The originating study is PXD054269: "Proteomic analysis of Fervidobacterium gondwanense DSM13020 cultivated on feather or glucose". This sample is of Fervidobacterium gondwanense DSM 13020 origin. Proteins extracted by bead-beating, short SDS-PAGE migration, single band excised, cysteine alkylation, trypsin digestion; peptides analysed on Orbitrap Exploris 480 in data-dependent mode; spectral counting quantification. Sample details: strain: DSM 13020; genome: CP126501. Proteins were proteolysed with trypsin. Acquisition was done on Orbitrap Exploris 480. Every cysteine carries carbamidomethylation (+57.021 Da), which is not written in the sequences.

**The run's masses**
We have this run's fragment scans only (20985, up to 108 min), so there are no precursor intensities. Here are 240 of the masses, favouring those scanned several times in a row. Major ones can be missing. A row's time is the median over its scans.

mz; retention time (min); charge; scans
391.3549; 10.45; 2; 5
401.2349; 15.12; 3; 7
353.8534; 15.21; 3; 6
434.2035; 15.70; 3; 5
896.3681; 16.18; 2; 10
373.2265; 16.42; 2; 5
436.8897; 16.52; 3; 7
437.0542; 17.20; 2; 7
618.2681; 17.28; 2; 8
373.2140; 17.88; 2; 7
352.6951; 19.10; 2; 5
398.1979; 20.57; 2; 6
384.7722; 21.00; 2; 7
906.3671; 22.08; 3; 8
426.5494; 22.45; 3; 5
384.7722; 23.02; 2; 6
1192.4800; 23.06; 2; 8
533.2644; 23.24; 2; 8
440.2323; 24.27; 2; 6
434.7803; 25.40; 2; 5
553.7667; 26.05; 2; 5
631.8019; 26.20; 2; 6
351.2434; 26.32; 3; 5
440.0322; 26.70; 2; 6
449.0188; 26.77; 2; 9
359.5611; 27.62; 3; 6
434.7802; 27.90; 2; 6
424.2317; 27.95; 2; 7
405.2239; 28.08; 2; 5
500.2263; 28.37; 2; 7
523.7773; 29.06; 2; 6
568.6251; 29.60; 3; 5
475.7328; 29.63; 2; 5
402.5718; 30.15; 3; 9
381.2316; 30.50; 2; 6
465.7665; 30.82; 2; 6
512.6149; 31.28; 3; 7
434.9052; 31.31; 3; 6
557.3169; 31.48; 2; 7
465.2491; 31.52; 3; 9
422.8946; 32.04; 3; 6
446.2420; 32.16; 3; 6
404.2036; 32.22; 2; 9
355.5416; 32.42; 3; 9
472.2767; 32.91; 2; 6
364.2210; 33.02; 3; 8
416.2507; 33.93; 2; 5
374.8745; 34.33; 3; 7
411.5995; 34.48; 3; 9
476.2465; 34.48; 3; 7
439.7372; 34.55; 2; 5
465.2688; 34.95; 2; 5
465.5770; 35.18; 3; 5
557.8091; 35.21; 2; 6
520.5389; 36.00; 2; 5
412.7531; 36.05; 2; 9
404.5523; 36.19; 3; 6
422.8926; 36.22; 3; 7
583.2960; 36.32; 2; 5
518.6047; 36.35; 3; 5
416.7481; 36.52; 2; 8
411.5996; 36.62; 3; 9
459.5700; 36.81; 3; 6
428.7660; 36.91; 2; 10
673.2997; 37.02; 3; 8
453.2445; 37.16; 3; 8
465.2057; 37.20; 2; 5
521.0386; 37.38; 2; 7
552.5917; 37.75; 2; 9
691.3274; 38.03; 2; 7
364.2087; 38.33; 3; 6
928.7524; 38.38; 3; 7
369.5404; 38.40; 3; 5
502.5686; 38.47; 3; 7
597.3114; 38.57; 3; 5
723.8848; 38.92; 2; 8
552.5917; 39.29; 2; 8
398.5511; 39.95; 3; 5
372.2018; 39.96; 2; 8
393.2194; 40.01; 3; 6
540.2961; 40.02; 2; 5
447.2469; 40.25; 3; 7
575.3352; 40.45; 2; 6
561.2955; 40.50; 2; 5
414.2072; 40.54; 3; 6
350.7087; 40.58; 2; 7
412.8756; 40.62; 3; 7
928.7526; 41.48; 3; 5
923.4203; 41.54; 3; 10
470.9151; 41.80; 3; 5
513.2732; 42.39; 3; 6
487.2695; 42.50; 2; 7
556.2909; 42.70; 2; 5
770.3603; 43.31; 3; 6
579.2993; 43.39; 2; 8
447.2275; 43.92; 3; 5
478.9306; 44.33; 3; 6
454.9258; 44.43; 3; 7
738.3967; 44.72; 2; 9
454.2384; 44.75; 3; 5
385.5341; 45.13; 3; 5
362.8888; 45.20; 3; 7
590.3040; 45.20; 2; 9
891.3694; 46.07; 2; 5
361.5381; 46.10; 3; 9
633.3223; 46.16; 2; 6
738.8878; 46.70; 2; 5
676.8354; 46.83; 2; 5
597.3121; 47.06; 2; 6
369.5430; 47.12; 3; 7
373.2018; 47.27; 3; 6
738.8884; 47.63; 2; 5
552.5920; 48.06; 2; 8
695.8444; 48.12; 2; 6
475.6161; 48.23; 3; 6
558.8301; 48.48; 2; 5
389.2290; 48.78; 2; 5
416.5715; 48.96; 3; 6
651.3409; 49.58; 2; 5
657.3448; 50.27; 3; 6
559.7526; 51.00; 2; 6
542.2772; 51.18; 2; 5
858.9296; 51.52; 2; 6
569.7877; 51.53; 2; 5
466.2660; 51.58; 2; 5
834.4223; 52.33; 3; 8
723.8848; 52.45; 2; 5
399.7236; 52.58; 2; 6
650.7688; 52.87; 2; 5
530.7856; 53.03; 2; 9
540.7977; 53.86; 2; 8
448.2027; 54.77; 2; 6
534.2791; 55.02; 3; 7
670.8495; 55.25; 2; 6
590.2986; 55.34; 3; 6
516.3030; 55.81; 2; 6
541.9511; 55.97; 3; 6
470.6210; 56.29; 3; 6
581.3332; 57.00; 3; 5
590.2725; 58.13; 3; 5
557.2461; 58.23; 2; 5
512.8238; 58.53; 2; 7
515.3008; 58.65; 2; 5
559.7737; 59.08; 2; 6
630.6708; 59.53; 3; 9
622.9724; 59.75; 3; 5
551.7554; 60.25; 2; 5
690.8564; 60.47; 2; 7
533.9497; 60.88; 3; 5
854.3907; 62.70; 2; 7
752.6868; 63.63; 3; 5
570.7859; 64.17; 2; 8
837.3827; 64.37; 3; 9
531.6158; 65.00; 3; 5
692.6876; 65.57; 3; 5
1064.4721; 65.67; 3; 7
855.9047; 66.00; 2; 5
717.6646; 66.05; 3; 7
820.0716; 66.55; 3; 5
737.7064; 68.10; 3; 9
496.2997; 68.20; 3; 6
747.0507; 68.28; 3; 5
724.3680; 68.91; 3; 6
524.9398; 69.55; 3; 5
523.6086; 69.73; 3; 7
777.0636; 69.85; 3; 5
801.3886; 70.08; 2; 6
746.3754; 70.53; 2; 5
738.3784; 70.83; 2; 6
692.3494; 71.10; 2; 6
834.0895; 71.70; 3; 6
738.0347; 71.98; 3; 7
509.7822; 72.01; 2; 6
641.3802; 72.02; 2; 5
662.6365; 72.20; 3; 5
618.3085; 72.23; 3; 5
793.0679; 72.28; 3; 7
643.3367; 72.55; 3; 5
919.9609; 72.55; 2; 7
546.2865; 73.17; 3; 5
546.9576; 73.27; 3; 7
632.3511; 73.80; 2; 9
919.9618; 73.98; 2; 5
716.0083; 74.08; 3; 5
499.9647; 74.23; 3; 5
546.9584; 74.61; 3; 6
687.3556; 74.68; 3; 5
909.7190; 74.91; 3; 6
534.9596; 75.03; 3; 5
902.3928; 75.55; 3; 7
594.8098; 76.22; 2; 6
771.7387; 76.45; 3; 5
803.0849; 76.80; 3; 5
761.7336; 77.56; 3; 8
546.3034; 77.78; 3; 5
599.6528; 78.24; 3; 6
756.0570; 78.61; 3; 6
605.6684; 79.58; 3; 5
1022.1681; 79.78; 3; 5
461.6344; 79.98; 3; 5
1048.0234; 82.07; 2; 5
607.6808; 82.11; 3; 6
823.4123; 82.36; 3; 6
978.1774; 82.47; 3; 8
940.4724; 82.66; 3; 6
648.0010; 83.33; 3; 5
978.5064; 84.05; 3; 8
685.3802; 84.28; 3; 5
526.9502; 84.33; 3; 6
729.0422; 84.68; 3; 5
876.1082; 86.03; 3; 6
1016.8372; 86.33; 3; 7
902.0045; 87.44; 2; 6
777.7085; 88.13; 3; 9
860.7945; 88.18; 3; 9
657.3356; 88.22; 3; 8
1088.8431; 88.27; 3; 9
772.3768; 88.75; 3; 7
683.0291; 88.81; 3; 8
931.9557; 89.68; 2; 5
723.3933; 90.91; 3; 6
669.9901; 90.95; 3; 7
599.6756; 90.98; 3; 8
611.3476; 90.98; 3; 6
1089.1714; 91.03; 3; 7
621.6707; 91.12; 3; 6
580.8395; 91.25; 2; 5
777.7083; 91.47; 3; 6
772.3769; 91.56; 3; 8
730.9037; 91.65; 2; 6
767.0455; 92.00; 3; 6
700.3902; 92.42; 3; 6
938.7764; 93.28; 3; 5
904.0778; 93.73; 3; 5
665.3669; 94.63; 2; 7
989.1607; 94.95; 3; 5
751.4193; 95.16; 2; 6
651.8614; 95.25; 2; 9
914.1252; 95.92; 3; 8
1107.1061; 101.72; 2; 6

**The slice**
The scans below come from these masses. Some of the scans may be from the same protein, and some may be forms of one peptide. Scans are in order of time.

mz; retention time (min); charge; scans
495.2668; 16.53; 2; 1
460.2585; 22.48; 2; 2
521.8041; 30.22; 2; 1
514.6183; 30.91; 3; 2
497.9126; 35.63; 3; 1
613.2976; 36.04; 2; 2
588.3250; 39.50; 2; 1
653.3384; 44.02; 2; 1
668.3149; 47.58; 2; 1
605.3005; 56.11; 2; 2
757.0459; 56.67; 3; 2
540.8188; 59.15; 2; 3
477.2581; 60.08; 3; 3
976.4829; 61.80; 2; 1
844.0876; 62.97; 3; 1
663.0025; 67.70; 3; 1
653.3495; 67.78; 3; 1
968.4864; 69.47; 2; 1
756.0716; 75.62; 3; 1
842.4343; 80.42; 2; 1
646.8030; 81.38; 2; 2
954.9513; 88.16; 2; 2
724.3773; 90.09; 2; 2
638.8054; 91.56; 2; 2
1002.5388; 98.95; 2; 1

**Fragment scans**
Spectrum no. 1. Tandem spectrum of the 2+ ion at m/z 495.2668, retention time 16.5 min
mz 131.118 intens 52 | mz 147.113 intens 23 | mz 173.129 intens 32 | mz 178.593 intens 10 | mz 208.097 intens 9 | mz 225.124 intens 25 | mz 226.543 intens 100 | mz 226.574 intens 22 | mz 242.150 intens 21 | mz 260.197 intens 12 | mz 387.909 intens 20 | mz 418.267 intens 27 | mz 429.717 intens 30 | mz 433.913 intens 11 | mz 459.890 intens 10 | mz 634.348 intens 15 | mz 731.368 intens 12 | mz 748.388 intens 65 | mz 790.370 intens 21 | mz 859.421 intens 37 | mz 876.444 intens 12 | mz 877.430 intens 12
Likeliest peptide: IQNTDGTLK - 99%
Protein: Endo-beta-N-acetylglucosaminidase D (SAMN02745226_01500, A0A1M7T3B2)
Ion assignments:
- 147.113: y1
- 225.124: b2-NH3
- 242.150: b2
- 260.197: y2
- 418.267: y4
- 429.717: y8-H2O^2
- 634.348: y6
- 748.388: y7
- 859.421: y8-NH3
- 876.444: y8

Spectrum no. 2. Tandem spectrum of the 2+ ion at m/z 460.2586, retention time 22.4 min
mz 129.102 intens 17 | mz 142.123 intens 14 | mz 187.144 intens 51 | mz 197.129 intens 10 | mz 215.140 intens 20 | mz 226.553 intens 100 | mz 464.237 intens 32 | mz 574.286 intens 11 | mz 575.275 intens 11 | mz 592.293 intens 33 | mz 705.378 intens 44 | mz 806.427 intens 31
Likeliest peptide: LTIQTSEK - 99%
Protein: Endo-beta-N-acetylglucosaminidase D (SAMN02745226_01500, A0A1M7T3B2)
Ion assignments:
- 129.102: y1-H2O
- 187.144: a2
- 197.129: b2-H2O
- 215.140: b2
- 464.237: y4
- 574.286: y5-H2O
- 575.275: y5-NH3
- 592.293: y5
- 705.378: y6
- 806.427: y7

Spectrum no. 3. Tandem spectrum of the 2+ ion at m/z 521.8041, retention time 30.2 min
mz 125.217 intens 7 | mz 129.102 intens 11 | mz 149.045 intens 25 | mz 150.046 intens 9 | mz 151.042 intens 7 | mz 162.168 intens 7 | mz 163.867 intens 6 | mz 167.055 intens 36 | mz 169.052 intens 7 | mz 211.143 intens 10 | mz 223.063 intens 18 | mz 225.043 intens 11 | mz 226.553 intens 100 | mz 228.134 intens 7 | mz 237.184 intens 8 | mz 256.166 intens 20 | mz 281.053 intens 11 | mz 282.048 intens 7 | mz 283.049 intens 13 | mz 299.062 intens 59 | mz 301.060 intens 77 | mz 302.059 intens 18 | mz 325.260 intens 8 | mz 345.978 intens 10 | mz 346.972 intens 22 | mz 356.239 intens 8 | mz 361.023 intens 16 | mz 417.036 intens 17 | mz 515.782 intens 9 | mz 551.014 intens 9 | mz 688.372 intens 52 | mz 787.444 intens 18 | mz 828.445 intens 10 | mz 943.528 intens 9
Likeliest peptide: VGVVGATGAVGR - 75%; alternatively other - 25%
Protein: Aspartate semialdehyde dehydrogenase (SAMN02745226_00781, A0A1M7SDG4), if the peptide is right
Ion assignments:
- 129.102: a2
- 256.166: b3
- 688.372: y8
- 787.444: y9
- 943.528: y11

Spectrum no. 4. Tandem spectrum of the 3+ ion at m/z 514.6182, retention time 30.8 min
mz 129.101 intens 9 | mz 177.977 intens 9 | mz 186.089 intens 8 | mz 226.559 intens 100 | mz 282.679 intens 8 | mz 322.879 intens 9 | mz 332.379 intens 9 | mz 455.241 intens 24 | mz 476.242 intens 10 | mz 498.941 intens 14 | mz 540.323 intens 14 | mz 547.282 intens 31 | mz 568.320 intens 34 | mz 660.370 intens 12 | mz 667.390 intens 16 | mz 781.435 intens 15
Likeliest peptide: RPNSIVNTLANSQK - 99%
Protein: Endo-beta-N-acetylglucosaminidase D (SAMN02745226_01500, A0A1M7T3B2)
Ion assignments:
- 129.101: y1-H2O
- 186.089: int(AN)
- 455.241: b4
- 476.242: y4
- 540.323: a5
- 547.282: y5
- 568.320: b5
- 660.370: y6
- 667.390: b6
- 781.435: b7

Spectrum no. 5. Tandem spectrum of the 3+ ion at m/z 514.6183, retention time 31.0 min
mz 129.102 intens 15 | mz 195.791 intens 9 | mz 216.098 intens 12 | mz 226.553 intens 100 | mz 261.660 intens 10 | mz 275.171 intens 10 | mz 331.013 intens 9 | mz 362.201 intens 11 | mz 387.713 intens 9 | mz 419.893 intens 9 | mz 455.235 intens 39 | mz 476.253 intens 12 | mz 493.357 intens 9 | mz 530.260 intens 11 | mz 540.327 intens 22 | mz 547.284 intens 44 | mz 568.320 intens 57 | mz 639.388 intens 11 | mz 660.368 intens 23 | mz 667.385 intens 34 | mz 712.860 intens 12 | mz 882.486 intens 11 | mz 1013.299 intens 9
The same precursor as scan 4 and at about the same time. Shared peaks include scan 4's b4, b5, b6, y5 and y6.
Likeliest peptide: RPNSIVNTLANSQK - 99%
Protein: Endo-beta-N-acetylglucosaminidase D (SAMN02745226_01500, A0A1M7T3B2)
Ion assignments:
- 129.102: y1-H2O
- 216.098: int(NT)
- 275.171: y2
- 362.201: y3
- 455.235: b4
- 530.260: y5-NH3
- 540.327: a5
- 547.284: y5
- 568.320: b5
- 660.368: y6
- 667.385: b6
- 882.486: b8

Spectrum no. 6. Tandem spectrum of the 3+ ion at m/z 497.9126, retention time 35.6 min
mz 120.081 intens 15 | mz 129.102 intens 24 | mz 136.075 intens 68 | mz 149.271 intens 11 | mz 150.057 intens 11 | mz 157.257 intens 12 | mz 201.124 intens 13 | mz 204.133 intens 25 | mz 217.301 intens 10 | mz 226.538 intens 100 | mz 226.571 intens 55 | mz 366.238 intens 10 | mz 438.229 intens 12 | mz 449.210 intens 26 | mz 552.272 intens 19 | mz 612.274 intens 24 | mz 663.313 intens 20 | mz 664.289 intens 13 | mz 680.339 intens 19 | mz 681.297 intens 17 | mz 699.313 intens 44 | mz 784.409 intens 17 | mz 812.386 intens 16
Likeliest peptide: RYEYSLQNYAGK - 99%
Protein: Endo-beta-N-acetylglucosaminidase D (SAMN02745226_01500, A0A1M7T3B2)
Ion assignments:
- 129.102: y1-H2O
- 136.075: Imm-Y
- 201.124: int(SL)
- 204.133: y2
- 438.229: y4
- 449.210: b3
- 552.272: y5
- 612.274: b4
- 663.313: y6-NH3
- 664.289: b11-H2O^2
- 680.339: y6
- 681.297: b5-H2O
- 699.313: b5
- 812.386: b6

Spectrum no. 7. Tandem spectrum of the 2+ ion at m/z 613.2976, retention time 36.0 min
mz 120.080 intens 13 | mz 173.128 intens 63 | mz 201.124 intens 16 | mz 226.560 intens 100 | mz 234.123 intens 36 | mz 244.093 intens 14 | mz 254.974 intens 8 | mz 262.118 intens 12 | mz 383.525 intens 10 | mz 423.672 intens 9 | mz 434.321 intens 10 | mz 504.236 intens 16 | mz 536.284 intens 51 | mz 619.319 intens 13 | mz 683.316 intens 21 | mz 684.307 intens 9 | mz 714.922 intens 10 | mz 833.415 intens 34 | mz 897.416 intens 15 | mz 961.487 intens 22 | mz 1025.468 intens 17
Likeliest peptide: SLQDVM[Oxidation]PTYR - 90%
Protein: Endo-beta-N-acetylglucosaminidase D (SAMN02745226_01500, A0A1M7T3B2)
Ion assignments:
- 173.128: a2
- 201.124: b2
- 504.236: y8-H2O^2
- 536.284: y4
- 619.319: y5-CH4SO
- 683.316: y5
- 833.415: y7-CH4SO
- 897.416: y7
- 1025.468: y8

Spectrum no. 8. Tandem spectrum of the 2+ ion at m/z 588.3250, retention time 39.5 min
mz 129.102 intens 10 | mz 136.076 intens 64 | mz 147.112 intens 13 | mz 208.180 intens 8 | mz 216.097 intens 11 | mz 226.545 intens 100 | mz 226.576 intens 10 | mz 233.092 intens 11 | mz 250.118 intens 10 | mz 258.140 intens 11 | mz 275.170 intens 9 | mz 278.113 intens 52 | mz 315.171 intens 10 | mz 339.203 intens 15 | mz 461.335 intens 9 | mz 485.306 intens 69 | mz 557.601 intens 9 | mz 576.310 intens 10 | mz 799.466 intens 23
Likeliest peptide: YNVSQVPLQK - 99%
Protein: Endo-beta-N-acetylglucosaminidase D (SAMN02745226_01500, A0A1M7T3B2)
Ion assignments:
- 129.102: y1-H2O
- 136.076: Imm-Y
- 147.112: y1
- 216.097: int(SQ)
- 250.118: a2
- 258.140: y2-NH3
- 275.170: y2
- 278.113: b2
- 339.203: int(PLQ)
- 485.306: y4
- 799.466: y7

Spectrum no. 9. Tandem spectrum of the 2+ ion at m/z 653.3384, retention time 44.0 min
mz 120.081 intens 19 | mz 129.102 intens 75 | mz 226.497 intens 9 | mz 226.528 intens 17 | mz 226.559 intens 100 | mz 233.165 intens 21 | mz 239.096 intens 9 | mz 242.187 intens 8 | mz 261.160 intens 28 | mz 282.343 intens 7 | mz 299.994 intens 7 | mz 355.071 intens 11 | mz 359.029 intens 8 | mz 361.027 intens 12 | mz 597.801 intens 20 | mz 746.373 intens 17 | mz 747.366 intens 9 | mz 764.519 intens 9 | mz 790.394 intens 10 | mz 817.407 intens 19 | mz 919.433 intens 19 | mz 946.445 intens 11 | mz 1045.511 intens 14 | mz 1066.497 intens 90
Likeliest peptide: LFVEAPTQTGDK - 90%
Protein: Endo-beta-N-acetylglucosaminidase D (SAMN02745226_01500, A0A1M7T3B2)
Ion assignments:
- 120.081: Imm-F
- 129.102: y1-H2O
- 233.165: a2
- 261.160: b2
- 746.373: y7
- 817.407: y8
- 946.445: y9
- 1045.511: y10

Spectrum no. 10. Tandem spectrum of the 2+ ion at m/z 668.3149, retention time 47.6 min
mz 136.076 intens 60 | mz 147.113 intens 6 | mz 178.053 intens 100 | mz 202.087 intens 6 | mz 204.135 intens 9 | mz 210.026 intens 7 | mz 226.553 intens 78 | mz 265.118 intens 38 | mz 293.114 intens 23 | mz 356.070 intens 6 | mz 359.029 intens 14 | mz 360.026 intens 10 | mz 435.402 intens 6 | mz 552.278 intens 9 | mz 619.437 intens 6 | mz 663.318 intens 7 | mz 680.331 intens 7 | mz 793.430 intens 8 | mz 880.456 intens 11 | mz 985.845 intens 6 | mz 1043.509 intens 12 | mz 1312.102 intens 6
Against scan 6, the neutral mass is about 156.10 Da lighter. Shared peaks include scan 6's y2, y5 and y6. Shifted by that mass: scan 6's b3 to 293.114 (b2 here).
Likeliest peptide: YEYSLQNYAGK - 99%
Protein: Endo-beta-N-acetylglucosaminidase D (SAMN02745226_01500, A0A1M7T3B2)
Ion assignments:
- 136.076: Imm-Y
- 147.113: y1
- 204.135: y2
- 265.118: a2
- 293.114: b2
- 552.278: y5
- 663.318: y6-NH3
- 680.331: y6
- 793.430: y7
- 880.456: y8
- 1043.509: y9

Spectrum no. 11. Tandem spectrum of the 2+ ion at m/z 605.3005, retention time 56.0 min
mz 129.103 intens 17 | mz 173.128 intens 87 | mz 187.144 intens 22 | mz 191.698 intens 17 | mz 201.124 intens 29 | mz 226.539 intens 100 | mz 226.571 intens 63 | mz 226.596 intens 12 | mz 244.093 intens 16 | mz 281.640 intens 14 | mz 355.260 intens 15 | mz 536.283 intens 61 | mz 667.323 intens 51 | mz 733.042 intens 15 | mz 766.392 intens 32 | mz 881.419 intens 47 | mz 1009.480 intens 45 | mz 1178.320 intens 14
Compared with scan 7, this peptide measures about 15.99 Da lighter. The peaks in common include that scan's b2 and y4. Moved by the same mass: scan 7's y5 to 667.323, y7 to 881.419, y8 to 1009.480.
Likeliest peptide: SLQDVMPTYR - 99%
Protein: Endo-beta-N-acetylglucosaminidase D (SAMN02745226_01500, A0A1M7T3B2)
Ion assignments:
- 173.128: a2
- 201.124: b2
- 244.093: int(QD)
- 536.283: y4
- 667.323: y5
- 766.392: y6
- 881.419: y7
- 1009.480: y8

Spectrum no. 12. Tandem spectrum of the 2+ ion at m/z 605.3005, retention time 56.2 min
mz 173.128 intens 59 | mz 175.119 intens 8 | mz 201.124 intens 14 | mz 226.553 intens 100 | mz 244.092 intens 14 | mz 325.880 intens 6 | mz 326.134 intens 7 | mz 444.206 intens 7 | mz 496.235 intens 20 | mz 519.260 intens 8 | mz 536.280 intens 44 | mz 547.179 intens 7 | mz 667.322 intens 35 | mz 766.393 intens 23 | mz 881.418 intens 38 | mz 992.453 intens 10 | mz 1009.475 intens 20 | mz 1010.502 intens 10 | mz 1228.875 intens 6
The same precursor as scan 11 and at about the same time. Shared peaks include that scan's b2, y4, y5, y6, y7 and y8.
Likeliest peptide: SLQDVMPTYR - 99%
Protein: Endo-beta-N-acetylglucosaminidase D (SAMN02745226_01500, A0A1M7T3B2)
Ion assignments:
- 173.128: a2
- 175.119: y1
- 201.124: b2
- 244.092: int(QD)
- 444.206: b4
- 496.235: y8-H2O^2
- 519.260: y4-NH3
- 536.280: y4
- 667.322: y5
- 766.393: y6
- 881.418: y7
- 992.453: y8-NH3
- 1009.475: y8

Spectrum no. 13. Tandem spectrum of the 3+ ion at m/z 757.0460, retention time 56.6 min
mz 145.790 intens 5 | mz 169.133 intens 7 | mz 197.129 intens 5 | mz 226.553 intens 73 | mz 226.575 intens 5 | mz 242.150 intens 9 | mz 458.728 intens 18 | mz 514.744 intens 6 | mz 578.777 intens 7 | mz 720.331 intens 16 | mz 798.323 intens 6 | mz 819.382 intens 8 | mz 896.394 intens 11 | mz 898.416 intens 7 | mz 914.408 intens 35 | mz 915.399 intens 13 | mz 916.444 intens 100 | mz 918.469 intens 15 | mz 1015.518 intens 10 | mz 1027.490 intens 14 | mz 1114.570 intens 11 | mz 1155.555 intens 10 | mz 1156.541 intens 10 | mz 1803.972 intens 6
Likeliest peptide: FGHENETVLQVVPVSENNTR - 90%
Protein: Endo-beta-N-acetylglucosaminidase D (SAMN02745226_01500, A0A1M7T3B2)
Ion assignments:
- 169.133: int(VP-CO)
- 197.129: int(VP)
- 242.150: int(LQ)
- 458.728: y8^2
- 720.331: y6
- 819.382: y7
- 896.394: b8-H2O
- 914.408: b8
- 916.444: y8
- 1015.518: y9
- 1027.490: b9
- 1114.570: y10
- 1155.555: b10

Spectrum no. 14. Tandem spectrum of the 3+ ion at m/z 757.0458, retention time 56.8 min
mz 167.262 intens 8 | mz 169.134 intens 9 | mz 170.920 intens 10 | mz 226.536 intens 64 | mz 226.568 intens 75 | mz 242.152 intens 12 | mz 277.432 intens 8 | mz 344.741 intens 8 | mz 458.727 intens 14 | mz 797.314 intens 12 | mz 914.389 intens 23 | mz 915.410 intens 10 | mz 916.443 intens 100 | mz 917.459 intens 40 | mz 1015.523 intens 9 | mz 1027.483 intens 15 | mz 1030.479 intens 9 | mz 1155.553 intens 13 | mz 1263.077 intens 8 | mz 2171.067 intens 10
Same precursor as scan 13 and at about the same time. Shared peaks include scan 13's b8, b9, b10, y8, y8^2 and y9.
Likeliest peptide: FGHENETVLQVVPVSENNTR - 90%
Protein: Endo-beta-N-acetylglucosaminidase D (SAMN02745226_01500, A0A1M7T3B2)
Ion assignments:
- 242.152: int(LQ)
- 458.727: y8^2
- 797.314: b7-H2O
- 914.389: b8
- 916.443: y8
- 1015.523: y9
- 1027.483: b9
- 1155.553: b10

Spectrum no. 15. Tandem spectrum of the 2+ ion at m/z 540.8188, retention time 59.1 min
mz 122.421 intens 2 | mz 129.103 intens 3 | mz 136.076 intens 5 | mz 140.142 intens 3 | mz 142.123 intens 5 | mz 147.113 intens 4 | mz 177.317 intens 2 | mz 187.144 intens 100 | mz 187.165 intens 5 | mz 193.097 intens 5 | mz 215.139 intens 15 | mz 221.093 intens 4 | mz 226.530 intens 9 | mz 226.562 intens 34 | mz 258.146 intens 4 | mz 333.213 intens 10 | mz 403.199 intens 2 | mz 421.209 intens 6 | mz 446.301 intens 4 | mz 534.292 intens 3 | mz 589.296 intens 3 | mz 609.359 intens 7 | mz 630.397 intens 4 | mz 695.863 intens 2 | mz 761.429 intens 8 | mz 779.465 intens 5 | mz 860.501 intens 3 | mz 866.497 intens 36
Likeliest peptide: TISGIYLSVK - 99%
Protein: Endo-beta-N-acetylglucosaminidase D (SAMN02745226_01500, A0A1M7T3B2)
Ion assignments:
- 129.103: y1-H2O
- 136.076: Imm-Y
- 147.113: y1
- 187.144: a2
- 215.139: b2
- 258.146: int(ISG)
- 333.213: y3
- 421.209: int(SGIY)
- 446.301: y4
- 609.359: y5
- 779.465: y7
- 866.497: y8

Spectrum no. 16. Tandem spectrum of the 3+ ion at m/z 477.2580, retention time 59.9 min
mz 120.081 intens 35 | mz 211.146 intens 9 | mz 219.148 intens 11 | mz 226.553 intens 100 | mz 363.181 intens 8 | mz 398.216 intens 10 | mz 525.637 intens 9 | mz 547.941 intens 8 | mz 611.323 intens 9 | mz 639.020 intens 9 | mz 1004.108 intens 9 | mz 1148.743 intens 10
Likeliest peptide: LPFVTNFNVGHGK - 90%
Protein: Endo-beta-N-acetylglucosaminidase D (SAMN02745226_01500, A0A1M7T3B2)
Ion assignments:
- 120.081: Imm-F
- 211.146: b2
- 398.216: y4
- 611.323: y6

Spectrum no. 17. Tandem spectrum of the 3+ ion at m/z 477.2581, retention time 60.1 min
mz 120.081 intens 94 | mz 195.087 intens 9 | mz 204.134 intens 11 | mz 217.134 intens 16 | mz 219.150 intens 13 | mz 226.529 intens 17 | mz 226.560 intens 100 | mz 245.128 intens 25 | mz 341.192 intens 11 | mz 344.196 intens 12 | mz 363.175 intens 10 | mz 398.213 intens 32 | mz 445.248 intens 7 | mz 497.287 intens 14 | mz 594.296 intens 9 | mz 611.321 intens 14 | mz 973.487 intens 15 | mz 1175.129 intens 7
Likeliest peptide: LPFVTNFNVGHGK - 99%
Protein: Endo-beta-N-acetylglucosaminidase D (SAMN02745226_01500, A0A1M7T3B2)
Ion assignments:
- 120.081: Imm-F
- 195.087: int(GH)
- 204.134: y2
- 217.134: int(PF-CO)
- 245.128: int(PF)
- 341.192: y3
- 344.196: int(PFV)
- 398.213: y4
- 497.287: y5
- 594.296: y6-NH3
- 611.321: y6
- 973.487: y9

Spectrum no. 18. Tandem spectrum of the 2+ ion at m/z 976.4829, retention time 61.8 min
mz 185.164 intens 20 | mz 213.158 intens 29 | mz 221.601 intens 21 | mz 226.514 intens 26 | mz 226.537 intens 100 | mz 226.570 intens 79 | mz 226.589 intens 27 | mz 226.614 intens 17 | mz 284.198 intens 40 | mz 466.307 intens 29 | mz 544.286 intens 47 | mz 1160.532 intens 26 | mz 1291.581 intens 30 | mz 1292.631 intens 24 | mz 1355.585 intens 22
Likeliest peptide: IVALSIM[Oxidation]NSSTSGMPSQGR - 35%; alternatively IVALSIMNSSTSGM[Oxidation]PSQGR - 25%; alternatively other - 40%
The peaks do not settle the modification site.
Protein: Endo-beta-N-acetylglucosaminidase D (SAMN02745226_01500, A0A1M7T3B2), if the peptide is right
Ion assignments for the leading candidate:
- 185.164: a2
- 213.158: b2
- 284.198: b3
- 466.307: b5-H2O
- 544.286: y5
- 1355.585: y13

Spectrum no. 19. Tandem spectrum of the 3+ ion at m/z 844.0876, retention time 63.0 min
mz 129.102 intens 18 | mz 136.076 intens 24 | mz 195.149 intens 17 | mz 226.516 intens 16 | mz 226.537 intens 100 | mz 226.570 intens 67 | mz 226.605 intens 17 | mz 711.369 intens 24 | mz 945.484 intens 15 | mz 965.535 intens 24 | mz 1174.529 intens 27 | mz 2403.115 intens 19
Likeliest peptide: VEGKPLNVQIDYDNAYYGGSSLK - 60%; alternatively other - 40%
Protein: Endo-beta-N-acetylglucosaminidase D (SAMN02745226_01500, A0A1M7T3B2), if the peptide is right
Ion assignments:
- 129.102: y1-H2O
- 136.076: Imm-Y
- 711.369: y7
- 945.484: y9
- 965.535: b9
- 1174.529: y11

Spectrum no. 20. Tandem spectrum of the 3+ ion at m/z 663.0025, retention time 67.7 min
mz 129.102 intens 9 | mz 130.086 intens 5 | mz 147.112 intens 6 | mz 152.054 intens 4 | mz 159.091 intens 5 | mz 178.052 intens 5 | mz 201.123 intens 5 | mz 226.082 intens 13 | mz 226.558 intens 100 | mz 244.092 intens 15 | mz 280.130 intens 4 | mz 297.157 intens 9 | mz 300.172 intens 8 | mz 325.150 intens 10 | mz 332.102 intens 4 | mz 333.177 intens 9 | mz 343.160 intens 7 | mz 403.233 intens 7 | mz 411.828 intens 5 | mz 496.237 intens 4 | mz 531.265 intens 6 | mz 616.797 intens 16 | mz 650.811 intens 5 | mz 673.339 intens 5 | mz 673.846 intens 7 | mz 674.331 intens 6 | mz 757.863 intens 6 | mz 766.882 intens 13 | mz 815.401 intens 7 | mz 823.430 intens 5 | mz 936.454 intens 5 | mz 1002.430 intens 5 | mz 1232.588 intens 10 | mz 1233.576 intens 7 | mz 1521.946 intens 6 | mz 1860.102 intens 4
Likeliest peptide: ENVLWIGNHESLVYGEK - 99%
Protein: Endo-beta-N-acetylglucosaminidase D (SAMN02745226_01500, A0A1M7T3B2)
Ion assignments:
- 129.102: y1-H2O
- 130.086: y1-NH3
- 147.112: y1
- 159.091: Imm-W
- 226.082: b2-H2O
- 244.092: b2
- 325.150: b3-H2O
- 333.177: y3
- 343.160: b3
- 496.237: y4
- 531.265: y9^2
- 616.797: y11^2
- 673.339: y12^2
- 673.846: y12^2 isotope
- 757.863: y13-NH3^2
- 1232.588: y11

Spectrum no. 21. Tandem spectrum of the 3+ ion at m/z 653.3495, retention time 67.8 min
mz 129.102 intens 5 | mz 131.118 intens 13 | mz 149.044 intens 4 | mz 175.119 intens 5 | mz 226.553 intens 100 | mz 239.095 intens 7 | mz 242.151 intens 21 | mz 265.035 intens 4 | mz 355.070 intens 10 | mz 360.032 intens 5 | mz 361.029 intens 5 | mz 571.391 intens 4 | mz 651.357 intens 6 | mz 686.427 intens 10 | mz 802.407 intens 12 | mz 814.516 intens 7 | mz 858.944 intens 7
Likeliest peptide: IQISTDGENWKDVVVVR - 90%
Protein: Endo-beta-N-acetylglucosaminidase D (SAMN02745226_01500, A0A1M7T3B2)
Ion assignments:
- 175.119: y1
- 242.151: b2
- 571.391: y5
- 686.427: y6
- 802.407: y14^2
- 814.516: y7
- 858.944: y15^2

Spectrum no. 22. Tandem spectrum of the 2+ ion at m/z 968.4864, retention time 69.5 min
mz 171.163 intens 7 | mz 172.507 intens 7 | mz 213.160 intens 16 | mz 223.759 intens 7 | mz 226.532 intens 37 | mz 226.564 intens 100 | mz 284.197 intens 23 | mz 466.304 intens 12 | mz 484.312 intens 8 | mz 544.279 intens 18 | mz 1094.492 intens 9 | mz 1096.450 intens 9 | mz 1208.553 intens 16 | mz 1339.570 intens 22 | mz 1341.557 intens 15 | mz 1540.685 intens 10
Likeliest peptide: IVALSIMNSSTSGMPSQGR - 90%
Protein: Endo-beta-N-acetylglucosaminidase D (SAMN02745226_01500, A0A1M7T3B2)
Ion assignments:
- 213.160: b2
- 284.197: b3
- 466.304: b5-H2O
- 484.312: b5
- 544.279: y5
- 1094.492: y11
- 1339.570: y13

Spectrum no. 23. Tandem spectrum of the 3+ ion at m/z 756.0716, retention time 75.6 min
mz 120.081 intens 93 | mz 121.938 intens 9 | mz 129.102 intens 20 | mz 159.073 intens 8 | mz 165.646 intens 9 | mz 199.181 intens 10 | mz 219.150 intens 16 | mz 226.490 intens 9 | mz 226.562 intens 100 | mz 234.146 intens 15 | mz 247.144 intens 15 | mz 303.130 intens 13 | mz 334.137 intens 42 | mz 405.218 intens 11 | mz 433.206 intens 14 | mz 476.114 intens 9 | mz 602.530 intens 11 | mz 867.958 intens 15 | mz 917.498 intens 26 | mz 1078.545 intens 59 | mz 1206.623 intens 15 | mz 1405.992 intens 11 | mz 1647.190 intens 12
Likeliest peptide: ADFVVSNTIIKPGESVVFESK - 90%
Protein: Endo-beta-N-acetylglucosaminidase D (SAMN02745226_01500, A0A1M7T3B2)
Ion assignments:
- 120.081: Imm-F
- 129.102: y1-H2O
- 219.150: int(FV-CO)
- 234.146: y2
- 247.144: int(FV)
- 303.130: int(SNT)
- 334.137: b3
- 433.206: b4
- 867.958: y16^2
- 917.498: y17^2
- 1078.545: y10
- 1206.623: y11

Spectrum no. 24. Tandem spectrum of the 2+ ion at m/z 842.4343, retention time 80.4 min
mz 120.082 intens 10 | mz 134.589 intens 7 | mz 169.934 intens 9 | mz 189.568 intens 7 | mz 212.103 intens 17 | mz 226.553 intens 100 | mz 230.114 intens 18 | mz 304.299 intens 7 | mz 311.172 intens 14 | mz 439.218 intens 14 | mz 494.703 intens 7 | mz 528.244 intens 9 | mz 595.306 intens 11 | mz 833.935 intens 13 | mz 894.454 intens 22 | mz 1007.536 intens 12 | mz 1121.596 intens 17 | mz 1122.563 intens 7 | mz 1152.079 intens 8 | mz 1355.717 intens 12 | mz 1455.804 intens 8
Likeliest peptide: QTVSFNLGEIGVYEK - 90%
Protein: Endo-beta-N-acetylglucosaminidase D (SAMN02745226_01500, A0A1M7T3B2)
Ion assignments:
- 120.082: Imm-F
- 212.103: b2-H2O
- 230.114: b2
- 311.172: b3-H2O
- 439.218: y3
- 595.306: y5
- 894.454: y8
- 1007.536: y9
- 1121.596: y10

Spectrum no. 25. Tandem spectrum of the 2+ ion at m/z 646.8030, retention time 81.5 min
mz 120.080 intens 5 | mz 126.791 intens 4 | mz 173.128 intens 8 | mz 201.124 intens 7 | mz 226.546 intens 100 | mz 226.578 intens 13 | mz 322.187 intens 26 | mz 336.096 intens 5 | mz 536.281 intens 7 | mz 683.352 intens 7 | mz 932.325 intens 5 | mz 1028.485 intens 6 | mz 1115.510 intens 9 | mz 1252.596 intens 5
Likeliest peptide: ISDFM[Oxidation]FVDFR - 90%
Protein: Endo-beta-N-acetylglucosaminidase D (SAMN02745226_01500, A0A1M7T3B2)
Ion assignments:
- 120.080: Imm-F
- 173.128: a2
- 201.124: b2
- 322.187: y2
- 536.281: y4
- 683.352: y5
- 1028.485: y8-CH4SO
- 1115.510: y9-CH4SO

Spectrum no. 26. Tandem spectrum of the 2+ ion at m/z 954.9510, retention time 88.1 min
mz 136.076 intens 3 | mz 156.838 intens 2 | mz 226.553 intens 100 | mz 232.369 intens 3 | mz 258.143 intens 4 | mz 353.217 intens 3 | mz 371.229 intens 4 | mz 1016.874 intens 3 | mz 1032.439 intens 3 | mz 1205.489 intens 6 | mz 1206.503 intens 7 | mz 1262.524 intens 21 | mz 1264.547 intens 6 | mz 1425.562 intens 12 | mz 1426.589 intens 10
Likeliest peptide: LSLGLYGPCWSYYSSR - 90%
Protein: Endo-beta-N-acetylglucosaminidase D (SAMN02745226_01500, A0A1M7T3B2)
Ion assignments:
- 136.076: Imm-Y
- 258.143: int(SLG)
- 353.217: b4-H2O
- 371.229: b4
- 1205.489: y9
- 1206.503: y9 isotope
- 1262.524: y10
- 1425.562: y11

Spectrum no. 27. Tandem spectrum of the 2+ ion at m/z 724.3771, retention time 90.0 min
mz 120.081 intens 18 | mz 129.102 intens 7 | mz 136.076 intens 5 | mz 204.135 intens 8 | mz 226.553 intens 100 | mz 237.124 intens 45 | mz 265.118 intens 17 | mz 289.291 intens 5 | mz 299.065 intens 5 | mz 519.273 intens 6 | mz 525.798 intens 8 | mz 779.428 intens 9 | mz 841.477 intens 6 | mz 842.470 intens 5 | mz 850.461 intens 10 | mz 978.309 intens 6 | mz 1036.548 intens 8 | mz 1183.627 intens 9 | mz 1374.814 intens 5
Likeliest peptide: TYFSVAFLSEVGK - 99%
Protein: Endo-beta-N-acetylglucosaminidase D (SAMN02745226_01500, A0A1M7T3B2)
Ion assignments:
- 120.081: Imm-F
- 129.102: y1-H2O
- 136.076: Imm-Y
- 204.135: y2
- 237.124: a2
- 265.118: b2
- 519.273: y5
- 779.428: y7
- 850.461: y8
- 1036.548: y10
- 1183.627: y11

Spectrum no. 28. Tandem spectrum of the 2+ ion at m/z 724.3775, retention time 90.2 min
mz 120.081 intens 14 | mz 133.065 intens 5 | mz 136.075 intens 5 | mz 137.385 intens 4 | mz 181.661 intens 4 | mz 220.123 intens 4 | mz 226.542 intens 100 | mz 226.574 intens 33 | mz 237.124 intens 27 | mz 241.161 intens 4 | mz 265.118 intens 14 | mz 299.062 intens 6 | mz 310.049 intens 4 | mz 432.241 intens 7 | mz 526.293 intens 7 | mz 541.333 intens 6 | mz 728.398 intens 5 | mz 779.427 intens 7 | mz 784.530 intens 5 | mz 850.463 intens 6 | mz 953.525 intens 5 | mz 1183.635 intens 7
Same precursor as scan 27 and at about the same time. Shared peaks include scan 27's b2, y7, y8 and y11.
Likeliest peptide: TYFSVAFLSEVGK - 90%
Protein: Endo-beta-N-acetylglucosaminidase D (SAMN02745226_01500, A0A1M7T3B2)
Ion assignments:
- 120.081: Imm-F
- 136.075: Imm-Y
- 237.124: a2
- 265.118: b2
- 432.241: y4
- 779.427: y7
- 850.463: y8
- 1183.635: y11

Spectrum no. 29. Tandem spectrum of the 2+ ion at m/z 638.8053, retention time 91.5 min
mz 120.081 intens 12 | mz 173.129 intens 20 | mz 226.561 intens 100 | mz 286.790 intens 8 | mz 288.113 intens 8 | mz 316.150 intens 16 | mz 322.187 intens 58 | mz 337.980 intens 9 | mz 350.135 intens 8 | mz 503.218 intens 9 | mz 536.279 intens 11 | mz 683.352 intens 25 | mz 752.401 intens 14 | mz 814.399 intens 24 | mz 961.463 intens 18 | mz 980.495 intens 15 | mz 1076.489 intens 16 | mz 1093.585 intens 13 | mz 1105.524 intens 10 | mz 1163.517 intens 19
Against scan 25, the neutral mass is about 16.00 Da lighter. Recurring here: that scan's y2, y4 and y5.
Likeliest peptide: ISDFMFVDFR - 99%
Protein: Endo-beta-N-acetylglucosaminidase D (SAMN02745226_01500, A0A1M7T3B2)
Ion assignments:
- 120.081: Imm-F
- 173.129: a2
- 316.150: b3
- 322.187: y2
- 350.135: int(SDF)
- 536.279: y4
- 683.352: y5
- 814.399: y6
- 961.463: y7
- 1076.489: y8
- 1163.517: y9

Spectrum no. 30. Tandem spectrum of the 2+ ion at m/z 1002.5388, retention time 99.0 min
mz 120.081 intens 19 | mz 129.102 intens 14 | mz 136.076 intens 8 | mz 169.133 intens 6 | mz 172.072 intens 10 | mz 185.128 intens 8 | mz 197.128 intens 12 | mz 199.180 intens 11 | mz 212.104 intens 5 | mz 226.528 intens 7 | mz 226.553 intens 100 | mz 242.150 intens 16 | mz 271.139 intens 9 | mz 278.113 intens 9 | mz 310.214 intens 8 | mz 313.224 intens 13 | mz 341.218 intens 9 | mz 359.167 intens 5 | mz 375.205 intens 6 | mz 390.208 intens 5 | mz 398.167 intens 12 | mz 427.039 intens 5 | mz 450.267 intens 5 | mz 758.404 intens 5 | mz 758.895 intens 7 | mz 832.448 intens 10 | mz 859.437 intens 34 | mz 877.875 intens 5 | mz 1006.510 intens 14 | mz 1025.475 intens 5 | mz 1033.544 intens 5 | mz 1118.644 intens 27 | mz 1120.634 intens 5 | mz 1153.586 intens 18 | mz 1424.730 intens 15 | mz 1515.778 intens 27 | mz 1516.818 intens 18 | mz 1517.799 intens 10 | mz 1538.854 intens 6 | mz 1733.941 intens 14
Likeliest peptide: NGVPVLGTIFFPPNVYGGR - 90%
Protein: Endo-beta-N-acetylglucosaminidase D (SAMN02745226_01500, A0A1M7T3B2)
Ion assignments:
- 120.081: Imm-F
- 136.076: Imm-Y
- 172.072: b2
- 271.139: b3
- 278.113: int(YGG)
- 310.214: int(PVL)
- 859.437: y8
- 1006.510: y9
- 1153.586: y10
- 1424.730: y13
- 1733.941: y16

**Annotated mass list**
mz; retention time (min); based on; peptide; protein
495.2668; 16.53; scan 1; IQNTDGTLK; Endo-beta-N-acetylglucosaminidase D (A0A1M7T3B2)
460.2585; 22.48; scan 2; LTIQTSEK; Endo-beta-N-acetylglucosaminidase D (A0A1M7T3B2)
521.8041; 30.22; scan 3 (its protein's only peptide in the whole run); VGVVGATGAVGR (uncertain); Aspartate semialdehyde dehydrogenase (A0A1M7SDG4), if the peptide is right (rests on one peptide)
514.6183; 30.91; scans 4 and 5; RPNSIVNTLANSQK; Endo-beta-N-acetylglucosaminidase D (A0A1M7T3B2)
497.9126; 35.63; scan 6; RYEYSLQNYAGK; Endo-beta-N-acetylglucosaminidase D (A0A1M7T3B2)
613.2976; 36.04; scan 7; SLQDVM[Oxidation]PTYR; Endo-beta-N-acetylglucosaminidase D (A0A1M7T3B2)
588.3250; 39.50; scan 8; YNVSQVPLQK; Endo-beta-N-acetylglucosaminidase D (A0A1M7T3B2)
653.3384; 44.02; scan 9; LFVEAPTQTGDK; Endo-beta-N-acetylglucosaminidase D (A0A1M7T3B2)
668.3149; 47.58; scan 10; YEYSLQNYAGK; Endo-beta-N-acetylglucosaminidase D (A0A1M7T3B2)
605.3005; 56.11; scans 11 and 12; SLQDVMPTYR; Endo-beta-N-acetylglucosaminidase D (A0A1M7T3B2)
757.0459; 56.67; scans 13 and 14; FGHENETVLQVVPVSENNTR; Endo-beta-N-acetylglucosaminidase D (A0A1M7T3B2)
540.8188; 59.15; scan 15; TISGIYLSVK; Endo-beta-N-acetylglucosaminidase D (A0A1M7T3B2)
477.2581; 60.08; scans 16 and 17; LPFVTNFNVGHGK; Endo-beta-N-acetylglucosaminidase D (A0A1M7T3B2)
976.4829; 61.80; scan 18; IVALSIM[Oxidation]NSSTSGMPSQGR (only a guess); Endo-beta-N-acetylglucosaminidase D (A0A1M7T3B2), if the peptide is right
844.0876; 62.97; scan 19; VEGKPLNVQIDYDNAYYGGSSLK (uncertain); Endo-beta-N-acetylglucosaminidase D (A0A1M7T3B2), if the peptide is right
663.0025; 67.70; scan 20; ENVLWIGNHESLVYGEK; Endo-beta-N-acetylglucosaminidase D (A0A1M7T3B2)
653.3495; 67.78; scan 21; IQISTDGENWKDVVVVR; Endo-beta-N-acetylglucosaminidase D (A0A1M7T3B2)
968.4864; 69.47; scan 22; IVALSIMNSSTSGMPSQGR; Endo-beta-N-acetylglucosaminidase D (A0A1M7T3B2)
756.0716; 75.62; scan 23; ADFVVSNTIIKPGESVVFESK; Endo-beta-N-acetylglucosaminidase D (A0A1M7T3B2)
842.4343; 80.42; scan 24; QTVSFNLGEIGVYEK; Endo-beta-N-acetylglucosaminidase D (A0A1M7T3B2)
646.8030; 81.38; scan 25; ISDFM[Oxidation]FVDFR; Endo-beta-N-acetylglucosaminidase D (A0A1M7T3B2)
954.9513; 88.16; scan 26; LSLGLYGPCWSYYSSR; Endo-beta-N-acetylglucosaminidase D (A0A1M7T3B2)
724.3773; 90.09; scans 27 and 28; TYFSVAFLSEVGK; Endo-beta-N-acetylglucosaminidase D (A0A1M7T3B2)
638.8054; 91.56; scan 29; ISDFMFVDFR; Endo-beta-N-acetylglucosaminidase D (A0A1M7T3B2)
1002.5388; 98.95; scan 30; NGVPVLGTIFFPPNVYGGR; Endo-beta-N-acetylglucosaminidase D (A0A1M7T3B2)

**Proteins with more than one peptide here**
- Scans 1, 2, 4, 5, 6, 7, 8, 9, 10, 11, 12, 13, 14, 15, 16, 17, 20, 21, 22, 23, 24, 25, 26, 27, 28, 29 and 30: 20 peptides of Endo-beta-N-acetylglucosaminidase D (SAMN02745226_01500, A0A1M7T3B2). These scans cover residues 52-61, 78-96, 140-158, 258-267, 273-286, 315-339, 348-364, 386-398, 416-425, 476-488, 515-536, 541-555, 581-588, 621-640, 658-678, 821-837 and 858-869 of its 884 residues. Scans 18 and 19 may belong here too.